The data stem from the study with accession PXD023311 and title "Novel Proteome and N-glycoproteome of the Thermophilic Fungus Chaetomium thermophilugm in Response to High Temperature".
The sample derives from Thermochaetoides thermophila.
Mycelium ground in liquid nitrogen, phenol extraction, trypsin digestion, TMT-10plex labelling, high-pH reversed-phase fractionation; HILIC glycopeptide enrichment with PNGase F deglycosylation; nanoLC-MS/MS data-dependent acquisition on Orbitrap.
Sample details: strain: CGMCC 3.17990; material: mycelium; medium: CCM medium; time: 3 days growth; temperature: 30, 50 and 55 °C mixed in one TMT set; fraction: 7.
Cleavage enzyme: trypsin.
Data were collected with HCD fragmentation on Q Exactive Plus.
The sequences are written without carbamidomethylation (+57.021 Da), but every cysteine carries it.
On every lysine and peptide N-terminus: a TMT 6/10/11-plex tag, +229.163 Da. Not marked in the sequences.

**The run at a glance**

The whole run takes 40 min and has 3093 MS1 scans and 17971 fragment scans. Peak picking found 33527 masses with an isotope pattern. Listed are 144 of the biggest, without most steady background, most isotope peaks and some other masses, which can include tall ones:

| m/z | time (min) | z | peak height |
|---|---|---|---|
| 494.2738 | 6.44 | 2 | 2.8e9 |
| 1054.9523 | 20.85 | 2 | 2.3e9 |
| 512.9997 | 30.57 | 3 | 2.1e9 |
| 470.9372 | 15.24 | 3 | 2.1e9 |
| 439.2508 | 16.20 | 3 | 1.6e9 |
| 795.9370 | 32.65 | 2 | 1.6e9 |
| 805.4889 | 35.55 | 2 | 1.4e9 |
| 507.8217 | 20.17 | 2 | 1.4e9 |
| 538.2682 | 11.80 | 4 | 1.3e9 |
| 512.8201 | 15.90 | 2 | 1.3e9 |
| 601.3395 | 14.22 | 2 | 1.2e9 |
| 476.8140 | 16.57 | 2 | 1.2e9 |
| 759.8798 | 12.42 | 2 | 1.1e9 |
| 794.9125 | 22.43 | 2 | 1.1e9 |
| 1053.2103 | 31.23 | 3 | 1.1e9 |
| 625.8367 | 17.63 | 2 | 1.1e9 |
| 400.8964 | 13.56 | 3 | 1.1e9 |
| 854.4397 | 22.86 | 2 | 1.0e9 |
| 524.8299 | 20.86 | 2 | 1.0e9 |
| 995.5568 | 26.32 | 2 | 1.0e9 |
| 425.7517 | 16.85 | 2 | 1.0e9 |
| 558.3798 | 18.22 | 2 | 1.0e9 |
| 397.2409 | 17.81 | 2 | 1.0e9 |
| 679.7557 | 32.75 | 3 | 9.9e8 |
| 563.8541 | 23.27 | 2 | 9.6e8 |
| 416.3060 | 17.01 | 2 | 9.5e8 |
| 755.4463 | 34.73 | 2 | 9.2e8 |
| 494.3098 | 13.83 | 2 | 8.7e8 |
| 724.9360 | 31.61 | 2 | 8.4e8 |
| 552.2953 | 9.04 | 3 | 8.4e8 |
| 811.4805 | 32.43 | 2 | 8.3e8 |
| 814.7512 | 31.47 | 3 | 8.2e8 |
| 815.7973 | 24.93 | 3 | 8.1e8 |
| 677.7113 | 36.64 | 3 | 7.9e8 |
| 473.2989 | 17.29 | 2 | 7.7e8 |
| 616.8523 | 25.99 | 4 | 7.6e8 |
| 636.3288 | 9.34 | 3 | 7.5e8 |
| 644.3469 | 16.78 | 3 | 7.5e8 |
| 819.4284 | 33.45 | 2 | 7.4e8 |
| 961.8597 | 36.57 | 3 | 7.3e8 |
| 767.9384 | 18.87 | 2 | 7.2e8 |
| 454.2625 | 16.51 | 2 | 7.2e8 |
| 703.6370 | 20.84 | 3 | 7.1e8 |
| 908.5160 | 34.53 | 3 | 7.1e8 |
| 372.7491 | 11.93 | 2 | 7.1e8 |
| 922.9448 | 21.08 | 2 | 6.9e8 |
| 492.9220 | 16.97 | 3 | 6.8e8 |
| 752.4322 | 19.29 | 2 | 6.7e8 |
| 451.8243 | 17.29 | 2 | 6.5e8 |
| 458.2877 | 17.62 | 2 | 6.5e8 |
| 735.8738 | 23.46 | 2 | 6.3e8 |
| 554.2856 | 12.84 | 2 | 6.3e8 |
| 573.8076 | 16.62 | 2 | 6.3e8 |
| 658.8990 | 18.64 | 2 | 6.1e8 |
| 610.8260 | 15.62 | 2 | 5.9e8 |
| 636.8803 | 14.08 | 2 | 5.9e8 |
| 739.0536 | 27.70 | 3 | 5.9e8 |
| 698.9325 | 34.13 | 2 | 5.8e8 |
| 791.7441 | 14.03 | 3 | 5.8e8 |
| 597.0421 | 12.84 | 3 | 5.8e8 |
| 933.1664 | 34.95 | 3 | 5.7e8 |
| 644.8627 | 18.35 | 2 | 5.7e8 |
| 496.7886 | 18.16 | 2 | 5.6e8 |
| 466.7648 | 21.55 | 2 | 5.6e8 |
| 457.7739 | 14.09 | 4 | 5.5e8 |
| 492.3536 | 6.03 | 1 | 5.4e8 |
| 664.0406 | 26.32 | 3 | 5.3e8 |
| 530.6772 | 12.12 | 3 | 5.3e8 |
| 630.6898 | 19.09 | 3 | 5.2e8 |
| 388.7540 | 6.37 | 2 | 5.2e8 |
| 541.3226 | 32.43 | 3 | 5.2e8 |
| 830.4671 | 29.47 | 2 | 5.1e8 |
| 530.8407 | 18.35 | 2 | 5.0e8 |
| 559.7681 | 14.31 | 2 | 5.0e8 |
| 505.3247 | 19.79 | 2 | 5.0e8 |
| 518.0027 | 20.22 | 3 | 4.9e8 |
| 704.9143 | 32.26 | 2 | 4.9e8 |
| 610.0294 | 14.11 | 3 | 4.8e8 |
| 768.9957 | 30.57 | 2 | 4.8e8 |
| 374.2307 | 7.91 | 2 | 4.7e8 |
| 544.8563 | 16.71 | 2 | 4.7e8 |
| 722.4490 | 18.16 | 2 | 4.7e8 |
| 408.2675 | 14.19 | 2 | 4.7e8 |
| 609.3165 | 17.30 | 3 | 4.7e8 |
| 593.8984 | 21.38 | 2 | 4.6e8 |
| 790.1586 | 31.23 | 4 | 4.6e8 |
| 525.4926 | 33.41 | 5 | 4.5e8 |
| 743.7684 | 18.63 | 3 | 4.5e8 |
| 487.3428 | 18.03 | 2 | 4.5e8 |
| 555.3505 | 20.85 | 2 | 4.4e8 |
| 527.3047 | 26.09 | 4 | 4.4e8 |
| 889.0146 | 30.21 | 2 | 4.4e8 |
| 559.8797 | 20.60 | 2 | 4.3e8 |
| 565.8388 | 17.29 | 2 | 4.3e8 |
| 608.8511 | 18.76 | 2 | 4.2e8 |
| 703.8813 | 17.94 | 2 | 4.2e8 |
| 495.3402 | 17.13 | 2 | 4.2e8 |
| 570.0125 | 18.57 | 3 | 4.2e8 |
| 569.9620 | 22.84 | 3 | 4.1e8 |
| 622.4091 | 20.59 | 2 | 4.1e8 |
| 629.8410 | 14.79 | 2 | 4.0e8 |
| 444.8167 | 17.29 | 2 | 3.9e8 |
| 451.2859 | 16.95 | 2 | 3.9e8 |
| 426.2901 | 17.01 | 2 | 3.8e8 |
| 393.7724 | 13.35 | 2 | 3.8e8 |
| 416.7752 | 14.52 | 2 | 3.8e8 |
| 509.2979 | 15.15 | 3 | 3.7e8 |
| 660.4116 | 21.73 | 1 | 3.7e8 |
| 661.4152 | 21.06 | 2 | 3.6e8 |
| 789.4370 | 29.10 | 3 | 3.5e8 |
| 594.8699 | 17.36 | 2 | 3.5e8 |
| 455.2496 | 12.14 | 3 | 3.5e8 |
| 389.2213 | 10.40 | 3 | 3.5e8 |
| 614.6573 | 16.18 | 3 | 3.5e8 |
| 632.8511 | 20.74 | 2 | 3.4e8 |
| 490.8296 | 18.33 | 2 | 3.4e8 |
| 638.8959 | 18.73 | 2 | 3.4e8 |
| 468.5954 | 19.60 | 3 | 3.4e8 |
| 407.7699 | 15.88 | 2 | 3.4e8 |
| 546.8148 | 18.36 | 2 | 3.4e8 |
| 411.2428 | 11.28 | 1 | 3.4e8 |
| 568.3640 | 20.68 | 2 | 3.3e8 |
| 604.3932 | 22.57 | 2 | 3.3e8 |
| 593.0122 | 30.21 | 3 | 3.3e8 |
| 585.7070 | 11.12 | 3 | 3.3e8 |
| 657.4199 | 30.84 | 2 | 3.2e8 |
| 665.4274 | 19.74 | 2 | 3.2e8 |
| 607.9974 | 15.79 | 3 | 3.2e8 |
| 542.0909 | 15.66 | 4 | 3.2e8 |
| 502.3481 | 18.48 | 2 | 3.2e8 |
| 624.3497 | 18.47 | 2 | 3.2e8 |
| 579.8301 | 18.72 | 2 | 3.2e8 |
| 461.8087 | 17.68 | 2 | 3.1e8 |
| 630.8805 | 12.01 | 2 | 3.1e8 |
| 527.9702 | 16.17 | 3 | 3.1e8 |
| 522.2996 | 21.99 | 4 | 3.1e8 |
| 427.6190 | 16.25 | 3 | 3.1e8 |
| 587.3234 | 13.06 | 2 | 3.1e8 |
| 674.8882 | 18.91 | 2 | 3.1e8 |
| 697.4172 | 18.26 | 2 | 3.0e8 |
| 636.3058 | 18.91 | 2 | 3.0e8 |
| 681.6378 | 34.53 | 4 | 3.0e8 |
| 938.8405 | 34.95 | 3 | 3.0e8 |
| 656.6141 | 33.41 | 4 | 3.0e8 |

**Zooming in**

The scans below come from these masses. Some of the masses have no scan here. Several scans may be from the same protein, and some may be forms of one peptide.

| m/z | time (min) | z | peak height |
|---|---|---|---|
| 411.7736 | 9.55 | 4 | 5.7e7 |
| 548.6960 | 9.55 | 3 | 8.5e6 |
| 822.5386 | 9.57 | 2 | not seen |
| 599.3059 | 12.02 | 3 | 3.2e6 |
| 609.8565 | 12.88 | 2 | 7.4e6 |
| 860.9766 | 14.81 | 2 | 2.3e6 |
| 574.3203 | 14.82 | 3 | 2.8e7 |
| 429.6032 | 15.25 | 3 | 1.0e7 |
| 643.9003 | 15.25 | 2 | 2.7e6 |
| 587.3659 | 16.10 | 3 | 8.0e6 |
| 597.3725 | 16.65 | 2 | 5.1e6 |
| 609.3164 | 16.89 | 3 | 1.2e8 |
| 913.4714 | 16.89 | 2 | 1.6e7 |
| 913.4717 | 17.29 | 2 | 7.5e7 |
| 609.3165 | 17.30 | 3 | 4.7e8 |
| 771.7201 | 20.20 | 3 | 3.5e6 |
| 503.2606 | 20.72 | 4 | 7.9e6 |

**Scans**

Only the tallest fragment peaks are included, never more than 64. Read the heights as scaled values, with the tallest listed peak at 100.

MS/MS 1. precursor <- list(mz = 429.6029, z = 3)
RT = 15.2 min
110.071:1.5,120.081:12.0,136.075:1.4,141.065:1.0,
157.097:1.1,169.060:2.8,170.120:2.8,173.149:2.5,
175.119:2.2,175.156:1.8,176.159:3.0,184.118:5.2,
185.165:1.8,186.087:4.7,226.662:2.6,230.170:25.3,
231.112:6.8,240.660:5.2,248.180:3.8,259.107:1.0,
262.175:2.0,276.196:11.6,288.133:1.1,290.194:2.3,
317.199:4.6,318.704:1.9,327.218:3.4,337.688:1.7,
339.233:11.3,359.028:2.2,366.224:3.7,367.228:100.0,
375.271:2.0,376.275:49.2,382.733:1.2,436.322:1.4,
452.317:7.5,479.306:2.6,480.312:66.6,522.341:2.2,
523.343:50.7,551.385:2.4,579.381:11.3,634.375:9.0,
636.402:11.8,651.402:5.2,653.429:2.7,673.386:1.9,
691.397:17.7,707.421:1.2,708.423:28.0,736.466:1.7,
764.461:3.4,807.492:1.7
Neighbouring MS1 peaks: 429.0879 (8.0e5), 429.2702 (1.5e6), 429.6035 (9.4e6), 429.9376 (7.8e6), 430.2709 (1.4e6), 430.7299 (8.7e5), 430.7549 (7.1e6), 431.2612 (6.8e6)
Best match: HLVGQFK 0.99
Peak identities: 110.071 (imm(H)) | 120.081 (imm(F)) | 157.097 (int. VG) | 184.118 (b1 2+) | 186.087 (int. GQ) | 230.170 (tag ion) | 240.660 (b2 2+) | 262.175 (y2 2+) | 290.194 (b3 2+) | 318.704 (b4 2+) | 339.233 (a1) | 367.228 (b1) | 376.275 (y1) | 382.733 (b5 2+) | 452.317 (a2) | 480.312 (b2) | 523.343 (y2) | 551.385 (a3) | 579.381 (b3) | 634.375 (y3-NH3) | 636.402 (b4) | 651.402 (y3) | 691.397 (y4-NH3) | 708.423 (y4) | 736.466 (a5) | 764.461 (b5) | 807.492 (y5)

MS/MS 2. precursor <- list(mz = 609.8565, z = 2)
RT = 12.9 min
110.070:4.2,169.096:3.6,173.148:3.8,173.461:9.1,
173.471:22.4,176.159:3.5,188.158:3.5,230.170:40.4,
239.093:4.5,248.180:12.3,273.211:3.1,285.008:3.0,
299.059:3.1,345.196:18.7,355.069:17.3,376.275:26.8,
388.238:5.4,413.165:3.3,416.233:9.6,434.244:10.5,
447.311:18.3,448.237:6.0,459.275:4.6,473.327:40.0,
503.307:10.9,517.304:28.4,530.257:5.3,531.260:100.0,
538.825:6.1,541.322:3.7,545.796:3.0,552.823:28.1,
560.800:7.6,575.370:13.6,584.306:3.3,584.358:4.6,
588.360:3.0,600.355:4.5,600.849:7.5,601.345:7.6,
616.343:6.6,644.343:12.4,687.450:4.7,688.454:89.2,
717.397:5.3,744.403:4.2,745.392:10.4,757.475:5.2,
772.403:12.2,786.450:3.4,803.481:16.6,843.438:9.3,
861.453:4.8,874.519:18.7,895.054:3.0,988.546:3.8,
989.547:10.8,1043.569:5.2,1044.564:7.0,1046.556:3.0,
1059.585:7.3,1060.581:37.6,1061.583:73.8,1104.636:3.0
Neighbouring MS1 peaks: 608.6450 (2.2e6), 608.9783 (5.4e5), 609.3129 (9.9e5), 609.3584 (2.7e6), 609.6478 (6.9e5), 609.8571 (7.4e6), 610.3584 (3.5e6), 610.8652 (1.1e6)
Best match: DAN(+0.98)LQAK 0.99
Peak identities: 230.170 (tag ion) | 345.196 (b1) | 376.275 (y1) | 388.238 (a2) | 416.233 (b2) | 447.311 (y2) | 531.260 (b3) | 575.370 (y3) | 600.849 (precursor-H2O 2+) | 601.345 (precursor-NH3 2+) | 644.343 (b4) | 688.454 (y4) | 744.403 (a5) | 772.403 (b5) | 786.450 (y5-NH3) | 803.481 (y5) | 843.438 (b6) | 874.519 (y6)

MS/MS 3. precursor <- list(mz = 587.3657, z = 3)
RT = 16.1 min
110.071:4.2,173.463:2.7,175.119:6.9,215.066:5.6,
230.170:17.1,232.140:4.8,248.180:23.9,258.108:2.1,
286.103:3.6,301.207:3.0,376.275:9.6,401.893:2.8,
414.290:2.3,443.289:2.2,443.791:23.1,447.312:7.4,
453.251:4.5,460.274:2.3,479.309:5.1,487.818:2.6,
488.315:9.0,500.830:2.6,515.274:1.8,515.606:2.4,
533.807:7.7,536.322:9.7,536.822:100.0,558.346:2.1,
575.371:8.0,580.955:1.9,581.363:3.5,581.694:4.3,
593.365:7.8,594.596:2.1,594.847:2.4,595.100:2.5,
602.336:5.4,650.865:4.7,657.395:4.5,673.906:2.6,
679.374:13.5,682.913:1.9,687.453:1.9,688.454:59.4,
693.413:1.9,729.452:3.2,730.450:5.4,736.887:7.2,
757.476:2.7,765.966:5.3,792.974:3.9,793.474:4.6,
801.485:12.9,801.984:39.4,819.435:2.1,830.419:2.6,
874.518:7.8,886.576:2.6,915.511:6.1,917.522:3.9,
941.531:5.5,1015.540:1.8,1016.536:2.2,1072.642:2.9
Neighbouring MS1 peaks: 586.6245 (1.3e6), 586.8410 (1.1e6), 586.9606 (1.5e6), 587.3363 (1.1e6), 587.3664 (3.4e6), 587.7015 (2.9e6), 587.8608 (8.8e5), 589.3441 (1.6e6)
Relative to scan 2, the neutral mass is about 541.38 Da heavier. The peaks in common include scan 2's y1, y2, y3, y4 and y6. Shifted by that mass: scan 2's b1 to 886.576 (b4 here), b3 to 1072.642 (b6 here).
Best match: ALKDAN(+0.98)LQAK 0.99
Peak identities: 230.170 (tag ion) | 301.207 (b1) | 376.275 (y1) | 414.290 (b2) | 443.791 (b4 2+) | 447.312 (y2) | 479.309 (b5 2+) | 536.822 (b6 2+) | 558.346 (y3-NH3) | 575.371 (y3) | 581.363 (precursor-H2O 3+) | 581.694 (precursor-NH3 3+) | 593.365 (b7 2+) | 657.395 (b8 2+) | 673.906 (y8 2+) | 688.454 (y4) | 730.450 (y9 2+) | 874.518 (y6) | 886.576 (b4) | 1072.642 (b6)

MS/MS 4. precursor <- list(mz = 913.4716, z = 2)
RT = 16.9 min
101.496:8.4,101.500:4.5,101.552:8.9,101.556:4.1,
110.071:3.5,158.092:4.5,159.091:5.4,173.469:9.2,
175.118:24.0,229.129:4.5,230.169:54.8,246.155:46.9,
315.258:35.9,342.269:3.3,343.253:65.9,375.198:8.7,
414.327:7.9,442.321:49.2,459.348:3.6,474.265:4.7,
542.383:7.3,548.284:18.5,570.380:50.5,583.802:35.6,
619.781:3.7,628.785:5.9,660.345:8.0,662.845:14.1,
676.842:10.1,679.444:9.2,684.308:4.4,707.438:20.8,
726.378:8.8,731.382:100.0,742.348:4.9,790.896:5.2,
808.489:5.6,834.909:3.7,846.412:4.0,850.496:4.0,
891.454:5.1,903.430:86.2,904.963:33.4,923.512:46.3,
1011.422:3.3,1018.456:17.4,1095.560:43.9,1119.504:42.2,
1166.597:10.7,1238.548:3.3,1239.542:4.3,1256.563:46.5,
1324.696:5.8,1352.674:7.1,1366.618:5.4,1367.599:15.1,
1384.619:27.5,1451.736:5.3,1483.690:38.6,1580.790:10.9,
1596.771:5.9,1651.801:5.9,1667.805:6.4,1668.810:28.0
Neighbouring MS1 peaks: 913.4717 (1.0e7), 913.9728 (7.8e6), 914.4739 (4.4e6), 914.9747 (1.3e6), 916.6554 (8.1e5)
Best match: IVQHTN(+0.98)GDAWVEAR 0.99
Peak identities: 110.071 (imm(H)) | 158.092 (y1-NH3) | 159.091 (imm(W)) | 175.118 (y1) | 229.129 (y2-NH3) | 230.169 (tag ion) | 246.155 (y2) | 315.258 (a1) | 343.253 (b1) | 375.198 (y3) | 414.327 (a2) | 442.321 (b2) | 474.265 (y4) | 542.383 (a3) | 548.284 (b8 2+) | 570.380 (b3) | 583.802 (b9 2+) | 619.781 (y11-H2O 2+) | 628.785 (y11 2+) | 660.345 (y5) | 676.842 (b10 2+) | 679.444 (a4) | 707.438 (b4) | 726.378 (b11 2+) | 731.382 (y6) | 742.348 (y13 2+) | 790.896 (b12 2+) | 808.489 (b5) | 846.412 (y7) | 903.430 (y8) | 904.963 (precursor-NH3 2+) | 923.512 (b6) | 1018.456 (y9) | 1095.560 (b8) | 1119.504 (y10) | 1166.597 (b9) | 1238.548 (y11-H2O) | 1239.542 (y11-NH3) | 1256.563 (y11) | 1352.674 (b10) | 1366.618 (y12-H2O) | 1367.599 (y12-NH3) | 1384.619 (y12) | 1451.736 (b11) | 1483.690 (y13) | 1580.790 (b12)

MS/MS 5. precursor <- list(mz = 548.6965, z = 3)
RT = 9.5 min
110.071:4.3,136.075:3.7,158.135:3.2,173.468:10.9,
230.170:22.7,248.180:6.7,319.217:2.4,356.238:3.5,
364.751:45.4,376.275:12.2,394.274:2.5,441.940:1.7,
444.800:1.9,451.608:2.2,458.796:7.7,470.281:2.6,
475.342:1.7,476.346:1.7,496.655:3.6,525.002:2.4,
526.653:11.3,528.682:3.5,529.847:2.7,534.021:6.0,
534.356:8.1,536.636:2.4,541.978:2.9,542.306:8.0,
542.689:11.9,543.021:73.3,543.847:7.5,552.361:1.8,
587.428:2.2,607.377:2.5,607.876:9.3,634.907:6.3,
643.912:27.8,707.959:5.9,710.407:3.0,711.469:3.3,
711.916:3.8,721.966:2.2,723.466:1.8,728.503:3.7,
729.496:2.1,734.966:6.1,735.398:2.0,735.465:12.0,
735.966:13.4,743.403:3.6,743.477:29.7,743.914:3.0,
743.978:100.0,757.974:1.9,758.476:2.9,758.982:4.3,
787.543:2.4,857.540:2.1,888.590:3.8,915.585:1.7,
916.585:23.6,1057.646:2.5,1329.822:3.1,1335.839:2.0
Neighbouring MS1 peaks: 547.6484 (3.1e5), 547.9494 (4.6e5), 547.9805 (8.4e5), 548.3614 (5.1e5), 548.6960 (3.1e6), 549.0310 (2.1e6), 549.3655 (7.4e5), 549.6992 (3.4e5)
Best match: KTVEPVRK 0.95
Peak identities: 230.170 (tag ion) | 356.238 (y4-NH3 2+) | 364.751 (y4 2+) | 376.275 (y1) | 394.274 (b3 2+) | 458.796 (b4 2+) | 542.689 (precursor-H2O 3+) | 543.021 (precursor-NH3 3+) | 587.428 (b1) | 634.907 (b7 2+) | 711.469 (y4-NH3) | 728.503 (y4) | 787.543 (b3) | 857.540 (y5) | 888.590 (a4) | 916.585 (b4) | 1057.646 (y7)

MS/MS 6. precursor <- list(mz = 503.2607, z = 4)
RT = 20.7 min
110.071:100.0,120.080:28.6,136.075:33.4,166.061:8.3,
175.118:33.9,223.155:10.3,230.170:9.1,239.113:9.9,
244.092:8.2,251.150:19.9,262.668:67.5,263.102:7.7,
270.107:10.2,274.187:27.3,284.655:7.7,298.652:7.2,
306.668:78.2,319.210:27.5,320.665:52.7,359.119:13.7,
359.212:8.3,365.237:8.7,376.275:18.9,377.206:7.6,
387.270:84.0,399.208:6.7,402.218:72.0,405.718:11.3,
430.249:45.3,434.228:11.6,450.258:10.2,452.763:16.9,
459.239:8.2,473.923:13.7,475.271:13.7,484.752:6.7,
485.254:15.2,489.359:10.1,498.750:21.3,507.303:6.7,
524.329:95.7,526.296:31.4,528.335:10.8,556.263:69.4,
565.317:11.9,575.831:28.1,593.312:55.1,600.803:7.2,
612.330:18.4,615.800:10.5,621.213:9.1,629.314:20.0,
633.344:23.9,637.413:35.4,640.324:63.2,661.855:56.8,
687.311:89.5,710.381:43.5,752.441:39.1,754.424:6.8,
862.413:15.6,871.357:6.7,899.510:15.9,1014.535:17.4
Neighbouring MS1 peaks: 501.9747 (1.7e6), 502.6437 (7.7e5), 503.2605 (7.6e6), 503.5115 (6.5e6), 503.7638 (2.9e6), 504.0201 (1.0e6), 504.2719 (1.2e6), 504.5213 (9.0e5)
Best match: GDTHLGGEDFDIHLVR 0.99
Peak identities: 110.071 (imm(H)) | 120.080 (imm(F)) | 175.118 (y1) | 223.155 (int. HL-CO) | 230.170 (tag ion) | 239.113 (int. TH) | 244.092 (int. GGE) | 251.150 (int. HL) | 262.668 (y4 2+) | 263.102 (int. DF) | 274.187 (y2) | 319.210 (y5 2+) | 320.665 (b4 2+) | 359.119 (int. GGED) | 377.206 (b5 2+) | 387.270 (y3) | 402.218 (b2) | 405.718 (b6 2+) | 434.228 (b7 2+) | 450.258 (y7 2+) | 475.271 (a3) | 485.254 (b3-H2O) | 498.750 (b8 2+) | 507.303 (y4-NH3) | 524.329 (y4) | 556.263 (b9 2+) | 600.803 (y10 2+) | 612.330 (a4) | 629.314 (y11 2+) | 637.413 (y5) | 640.324 (b4) | 687.311 (b11 2+) | 752.441 (y6) | 899.510 (y7) | 1014.535 (y8)

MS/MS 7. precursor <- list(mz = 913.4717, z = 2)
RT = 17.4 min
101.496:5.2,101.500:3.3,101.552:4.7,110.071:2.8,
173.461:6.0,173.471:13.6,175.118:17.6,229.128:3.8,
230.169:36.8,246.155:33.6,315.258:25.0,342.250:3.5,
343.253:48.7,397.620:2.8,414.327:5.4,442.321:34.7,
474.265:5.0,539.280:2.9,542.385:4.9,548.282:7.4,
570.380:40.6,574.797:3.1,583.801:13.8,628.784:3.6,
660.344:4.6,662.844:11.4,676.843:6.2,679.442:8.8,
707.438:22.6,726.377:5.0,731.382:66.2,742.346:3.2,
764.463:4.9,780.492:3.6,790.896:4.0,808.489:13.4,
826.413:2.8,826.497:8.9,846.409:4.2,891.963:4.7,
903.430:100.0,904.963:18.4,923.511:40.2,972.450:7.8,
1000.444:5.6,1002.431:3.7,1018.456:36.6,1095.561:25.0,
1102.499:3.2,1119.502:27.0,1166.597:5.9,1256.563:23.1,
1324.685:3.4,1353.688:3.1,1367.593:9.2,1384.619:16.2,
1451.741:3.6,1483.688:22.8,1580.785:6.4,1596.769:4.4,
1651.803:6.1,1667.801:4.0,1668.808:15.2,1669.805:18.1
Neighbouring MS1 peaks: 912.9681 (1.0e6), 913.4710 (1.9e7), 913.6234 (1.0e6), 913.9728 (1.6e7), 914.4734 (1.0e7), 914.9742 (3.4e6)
Same precursor as scan 4. Shared peaks include scan 4's y8, y9, y10, y11, y11 2+, y12, y13 and y13 2+.
Best match: IVQHTN(+0.98)GDAWVEAR 0.99
Peak identities: 110.071 (imm(H)) | 175.118 (y1) | 229.128 (y2-NH3) | 230.169 (tag ion) | 246.155 (y2) | 315.258 (a1) | 343.253 (b1) | 414.327 (a2) | 442.321 (b2) | 474.265 (y4) | 539.280 (b8-H2O 2+) | 542.385 (a3) | 548.282 (b8 2+) | 570.380 (b3) | 574.797 (b9-H2O 2+) | 583.801 (b9 2+) | 628.784 (y11 2+) | 660.344 (y5) | 676.843 (b10 2+) | 679.442 (a4) | 707.438 (b4) | 726.377 (b11 2+) | 731.382 (y6) | 742.346 (y13 2+) | 780.492 (a5) | 790.896 (b12 2+) | 808.489 (b5) | 826.413 (b13 2+) | 846.409 (y7) | 903.430 (y8) | 904.963 (precursor-NH3 2+) | 923.511 (b6) | 1000.444 (y9-H2O) | 1018.456 (y9) | 1095.561 (b8) | 1119.502 (y10) | 1166.597 (b9) | 1256.563 (y11) | 1367.593 (y12-NH3) | 1384.619 (y12) | 1451.741 (b11) | 1483.688 (y13) | 1580.785 (b12)

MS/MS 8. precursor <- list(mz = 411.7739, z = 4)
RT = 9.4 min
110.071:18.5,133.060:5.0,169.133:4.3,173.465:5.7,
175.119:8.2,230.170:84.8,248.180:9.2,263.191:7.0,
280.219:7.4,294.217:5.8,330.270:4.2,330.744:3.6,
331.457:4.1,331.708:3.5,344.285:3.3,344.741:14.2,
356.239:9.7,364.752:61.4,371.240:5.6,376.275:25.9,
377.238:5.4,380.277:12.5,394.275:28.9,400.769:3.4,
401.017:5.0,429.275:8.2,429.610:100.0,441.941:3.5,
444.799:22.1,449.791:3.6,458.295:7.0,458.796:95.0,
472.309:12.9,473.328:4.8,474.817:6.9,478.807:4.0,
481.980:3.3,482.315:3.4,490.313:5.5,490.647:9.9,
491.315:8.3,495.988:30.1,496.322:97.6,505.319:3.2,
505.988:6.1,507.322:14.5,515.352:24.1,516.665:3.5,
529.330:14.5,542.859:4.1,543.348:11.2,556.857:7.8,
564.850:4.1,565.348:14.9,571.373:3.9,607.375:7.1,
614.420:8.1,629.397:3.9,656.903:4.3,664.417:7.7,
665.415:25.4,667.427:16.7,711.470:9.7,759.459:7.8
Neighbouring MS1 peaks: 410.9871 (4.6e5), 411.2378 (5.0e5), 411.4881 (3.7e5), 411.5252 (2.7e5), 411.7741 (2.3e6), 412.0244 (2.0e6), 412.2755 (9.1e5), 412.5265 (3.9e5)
Same neutral mass as scan 5, at another charge and at about the same time. Recurring here: scan 5's b3 2+, b4 2+, y1 and y4 2+.
Best match: KTVEPVRK 0.99
Peak identities: 230.170 (tag ion) | 294.217 (b1 2+) | 344.741 (b2 2+) | 356.239 (y4-NH3 2+) | 364.752 (y4 2+) | 376.275 (y1) | 394.275 (b3 2+) | 429.275 (y5 2+) | 449.791 (b4-H2O 2+) | 458.796 (b4 2+) | 478.807 (y6 2+) | 507.322 (b5 2+) | 515.352 (y2-NH3) | 529.330 (y7 2+) | 556.857 (b6 2+) | 614.420 (y3-NH3) | 711.470 (y4-NH3)

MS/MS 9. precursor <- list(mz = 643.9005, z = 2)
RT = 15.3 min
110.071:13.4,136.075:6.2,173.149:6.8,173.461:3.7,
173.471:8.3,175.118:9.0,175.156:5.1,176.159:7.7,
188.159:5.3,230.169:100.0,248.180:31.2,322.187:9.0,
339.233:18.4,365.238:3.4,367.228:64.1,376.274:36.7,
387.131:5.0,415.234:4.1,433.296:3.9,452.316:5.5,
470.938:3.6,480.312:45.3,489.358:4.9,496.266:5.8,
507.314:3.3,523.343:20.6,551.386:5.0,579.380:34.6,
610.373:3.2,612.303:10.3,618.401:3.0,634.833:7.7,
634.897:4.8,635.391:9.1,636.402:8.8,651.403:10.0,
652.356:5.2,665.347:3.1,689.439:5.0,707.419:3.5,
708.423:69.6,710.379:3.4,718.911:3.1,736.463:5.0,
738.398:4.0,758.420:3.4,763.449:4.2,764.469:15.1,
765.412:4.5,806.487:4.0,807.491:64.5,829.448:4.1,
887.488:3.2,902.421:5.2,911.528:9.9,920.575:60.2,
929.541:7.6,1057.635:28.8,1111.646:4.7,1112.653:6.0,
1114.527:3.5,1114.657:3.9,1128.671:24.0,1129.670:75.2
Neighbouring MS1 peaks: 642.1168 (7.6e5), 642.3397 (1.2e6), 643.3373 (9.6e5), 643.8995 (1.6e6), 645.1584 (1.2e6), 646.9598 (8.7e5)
The same neutral mass as scan 1, at another charge and at about the same time. The peaks in common include scan 1's b2, b3, b4, y1, y2, y3, y4 and y5.
Best match: HLVGQFK 0.99
Peak identities: 110.071 (imm(H)) | 230.169 (tag ion) | 339.233 (a1) | 367.228 (b1) | 376.274 (y1) | 452.316 (a2) | 480.312 (b2) | 523.343 (y2) | 551.386 (a3) | 579.380 (b3) | 634.897 (precursor-H2O 2+) | 635.391 (precursor-NH3 2+) | 636.402 (b4) | 651.403 (y3) | 708.423 (y4) | 807.491 (y5) | 911.528 (b6) | 920.575 (y6)

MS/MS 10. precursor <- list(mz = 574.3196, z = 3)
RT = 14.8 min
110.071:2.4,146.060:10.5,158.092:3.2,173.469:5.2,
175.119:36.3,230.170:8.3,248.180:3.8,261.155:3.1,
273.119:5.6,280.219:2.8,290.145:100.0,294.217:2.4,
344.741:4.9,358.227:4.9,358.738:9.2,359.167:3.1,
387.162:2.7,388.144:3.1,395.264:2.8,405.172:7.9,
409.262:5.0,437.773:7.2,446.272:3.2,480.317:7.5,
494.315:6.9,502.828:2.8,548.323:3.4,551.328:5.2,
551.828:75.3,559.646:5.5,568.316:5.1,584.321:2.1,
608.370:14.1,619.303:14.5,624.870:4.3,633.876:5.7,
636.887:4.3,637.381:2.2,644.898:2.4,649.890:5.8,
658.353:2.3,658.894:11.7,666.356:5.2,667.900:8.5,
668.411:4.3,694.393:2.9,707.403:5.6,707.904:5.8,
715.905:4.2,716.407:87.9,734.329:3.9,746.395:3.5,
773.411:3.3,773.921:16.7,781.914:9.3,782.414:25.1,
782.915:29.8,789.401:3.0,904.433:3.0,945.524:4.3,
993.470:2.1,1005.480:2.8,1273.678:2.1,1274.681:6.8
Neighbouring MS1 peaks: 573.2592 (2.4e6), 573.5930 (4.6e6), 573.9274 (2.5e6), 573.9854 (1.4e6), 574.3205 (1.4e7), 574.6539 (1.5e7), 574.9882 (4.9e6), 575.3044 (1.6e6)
Best match: KETGIDLTN(+0.98)DR 0.99
Peak identities: 158.092 (y1-NH3) | 175.119 (y1) | 230.170 (tag ion) | 273.119 (y2-NH3) | 290.145 (y2) | 294.217 (b1 2+) | 358.738 (b2 2+) | 387.162 (y3-H2O) | 388.144 (y3-NH3) | 405.172 (y3) | 409.262 (b3 2+) | 437.773 (b4 2+) | 494.315 (b5 2+) | 551.828 (b6 2+) | 568.316 (precursor-H2O 3+) | 608.370 (b7 2+) | 619.303 (y5) | 649.890 (b8-H2O 2+) | 658.894 (b8 2+) | 707.403 (b9-H2O 2+) | 707.904 (b9-H2O 2+ iso1) | 716.407 (b9 2+) | 734.329 (y6) | 773.921 (b10 2+) | 904.433 (y8) | 1005.480 (y9)

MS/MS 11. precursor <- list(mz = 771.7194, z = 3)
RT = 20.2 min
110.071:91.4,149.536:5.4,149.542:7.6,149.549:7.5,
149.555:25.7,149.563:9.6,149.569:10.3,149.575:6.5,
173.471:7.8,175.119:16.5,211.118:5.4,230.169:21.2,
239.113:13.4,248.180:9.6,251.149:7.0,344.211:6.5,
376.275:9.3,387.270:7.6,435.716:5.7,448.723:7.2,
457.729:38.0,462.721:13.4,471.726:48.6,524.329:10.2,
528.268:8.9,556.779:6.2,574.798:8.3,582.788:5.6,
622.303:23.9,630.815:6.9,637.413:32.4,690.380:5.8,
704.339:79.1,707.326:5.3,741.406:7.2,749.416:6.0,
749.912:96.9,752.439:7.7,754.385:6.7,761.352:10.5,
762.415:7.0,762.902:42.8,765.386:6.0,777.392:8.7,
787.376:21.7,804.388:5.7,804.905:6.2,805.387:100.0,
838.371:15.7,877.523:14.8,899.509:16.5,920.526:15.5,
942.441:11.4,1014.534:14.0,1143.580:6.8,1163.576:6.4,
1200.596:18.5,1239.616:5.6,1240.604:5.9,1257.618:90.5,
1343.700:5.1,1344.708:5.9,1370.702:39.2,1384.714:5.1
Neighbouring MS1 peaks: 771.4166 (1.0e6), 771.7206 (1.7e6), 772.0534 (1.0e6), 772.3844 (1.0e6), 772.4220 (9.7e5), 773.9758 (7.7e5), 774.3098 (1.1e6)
Best match: STNGDTHLGGEDFDIHLVR selected as M+1 0.99
Peak identities: 110.071 (imm(H)) | 175.119 (y1) | 211.118 (int. TH-CO) | 230.169 (tag ion) | 239.113 (int. TH) | 251.149 (int. HL) | 387.270 (y3) | 462.721 (b7-H2O 2+) | 471.726 (b7 2+) | 524.329 (y4) | 528.268 (b8 2+) | 556.779 (b9 2+) | 637.413 (y5) | 704.339 (b5) | 707.326 (b12 2+) | 752.439 (y6) | 754.385 (y13 2+) | 765.386 (precursor-H2O 3+) | 777.392 (a6) | 787.376 (b6-H2O) | 804.905 (y14 2+) | 805.387 (b6) | 838.371 (b14 2+) | 899.509 (y7) | 942.441 (b7) | 1014.534 (y8) | 1143.580 (y9) | 1200.596 (y10) | 1239.616 (y11-H2O) | 1257.618 (y11) | 1370.702 (y12)

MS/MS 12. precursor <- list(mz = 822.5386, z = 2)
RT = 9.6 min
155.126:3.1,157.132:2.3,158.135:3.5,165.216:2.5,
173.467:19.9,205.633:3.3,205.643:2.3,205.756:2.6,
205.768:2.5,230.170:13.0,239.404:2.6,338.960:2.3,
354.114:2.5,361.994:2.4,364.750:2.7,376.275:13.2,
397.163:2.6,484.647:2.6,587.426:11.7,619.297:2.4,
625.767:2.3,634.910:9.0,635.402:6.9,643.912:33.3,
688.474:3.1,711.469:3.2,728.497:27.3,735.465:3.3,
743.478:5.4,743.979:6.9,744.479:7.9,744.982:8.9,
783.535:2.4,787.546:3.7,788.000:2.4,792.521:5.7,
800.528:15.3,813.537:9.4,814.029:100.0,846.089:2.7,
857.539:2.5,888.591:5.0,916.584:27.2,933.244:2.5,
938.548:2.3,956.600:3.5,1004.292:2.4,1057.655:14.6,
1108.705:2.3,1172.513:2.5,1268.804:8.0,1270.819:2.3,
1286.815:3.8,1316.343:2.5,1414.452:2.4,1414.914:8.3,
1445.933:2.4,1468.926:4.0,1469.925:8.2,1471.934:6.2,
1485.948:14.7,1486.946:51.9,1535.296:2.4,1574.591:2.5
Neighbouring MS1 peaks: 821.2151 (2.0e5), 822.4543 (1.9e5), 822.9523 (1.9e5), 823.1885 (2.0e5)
Same neutral mass as scan 5, in a different charge state and at about the same time. Shared peaks include scan 5's b3, b4, b7 2+, y1, y4, y4 2+, y5 and y7.
Best match: KTVEPVRK 0.98
Peak identities: 230.170 (tag ion) | 364.750 (y4 2+) | 376.275 (y1) | 587.426 (b1) | 634.910 (b7 2+) | 688.474 (b2) | 711.469 (y4-NH3) | 728.497 (y4) | 787.546 (b3) | 813.537 (precursor-H2O 2+) | 814.029 (precursor-NH3 2+) | 857.539 (y5) | 888.591 (a4) | 916.584 (b4) | 956.600 (y6) | 1057.655 (y7) | 1268.804 (b7)

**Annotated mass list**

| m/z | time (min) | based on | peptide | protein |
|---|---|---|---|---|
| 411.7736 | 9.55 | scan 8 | KTVEPVRK | Iron-sulfur cluster biogenesis chaperone, mitochondrial (G0S5V3) |
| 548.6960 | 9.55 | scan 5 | KTVEPVRK | Iron-sulfur cluster biogenesis chaperone, mitochondrial (G0S5V3) |
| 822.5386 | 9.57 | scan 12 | KTVEPVRK | Iron-sulfur cluster biogenesis chaperone, mitochondrial (G0S5V3) |
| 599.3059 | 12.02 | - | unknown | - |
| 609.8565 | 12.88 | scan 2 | DAN(+0.98)LQAK | Iron-sulfur cluster biogenesis chaperone, mitochondrial (G0S5V3) |
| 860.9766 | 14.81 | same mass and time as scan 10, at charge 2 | KETGIDLTN(+0.98)DR | Iron-sulfur cluster biogenesis chaperone, mitochondrial (G0S5V3) |
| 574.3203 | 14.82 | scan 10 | KETGIDLTN(+0.98)DR | Iron-sulfur cluster biogenesis chaperone, mitochondrial (G0S5V3) |
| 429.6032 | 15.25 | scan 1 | HLVGQFK | Iron-sulfur cluster biogenesis chaperone, mitochondrial (G0S5V3) |
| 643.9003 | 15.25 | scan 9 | HLVGQFK | Iron-sulfur cluster biogenesis chaperone, mitochondrial (G0S5V3) |
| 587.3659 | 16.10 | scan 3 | ALKDAN(+0.98)LQAK | Iron-sulfur cluster biogenesis chaperone, mitochondrial (G0S5V3) |
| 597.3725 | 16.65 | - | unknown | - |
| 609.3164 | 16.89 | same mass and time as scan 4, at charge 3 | IVQHTN(+0.98)GDAWVEAR | Iron-sulfur cluster biogenesis chaperone, mitochondrial (G0S5V3) |
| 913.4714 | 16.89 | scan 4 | IVQHTN(+0.98)GDAWVEAR | Iron-sulfur cluster biogenesis chaperone, mitochondrial (G0S5V3) |
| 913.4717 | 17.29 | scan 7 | IVQHTN(+0.98)GDAWVEAR | Iron-sulfur cluster biogenesis chaperone, mitochondrial (G0S5V3) |
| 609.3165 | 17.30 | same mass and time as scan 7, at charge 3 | IVQHTN(+0.98)GDAWVEAR | Iron-sulfur cluster biogenesis chaperone, mitochondrial (G0S5V3) |
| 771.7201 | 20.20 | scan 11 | STNGDTHLGGEDFDIHLVR selected as M+1 | Iron-sulfur cluster biogenesis chaperone, mitochondrial (G0S5V3) |
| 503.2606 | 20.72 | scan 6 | GDTHLGGEDFDIHLVR | Iron-sulfur cluster biogenesis chaperone, mitochondrial (G0S5V3) |

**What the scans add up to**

- Scans 1, 2, 3, 4, 5, 6, 7, 8, 9, 10, 11 and 12: 8 peptides of Iron-sulfur cluster biogenesis chaperone, mitochondrial (CTHT_0033740, G0S5V3, Chaetomium thermophilum). These scans cover residues 132-145, 254-290 and 349-366 of its 663 residues.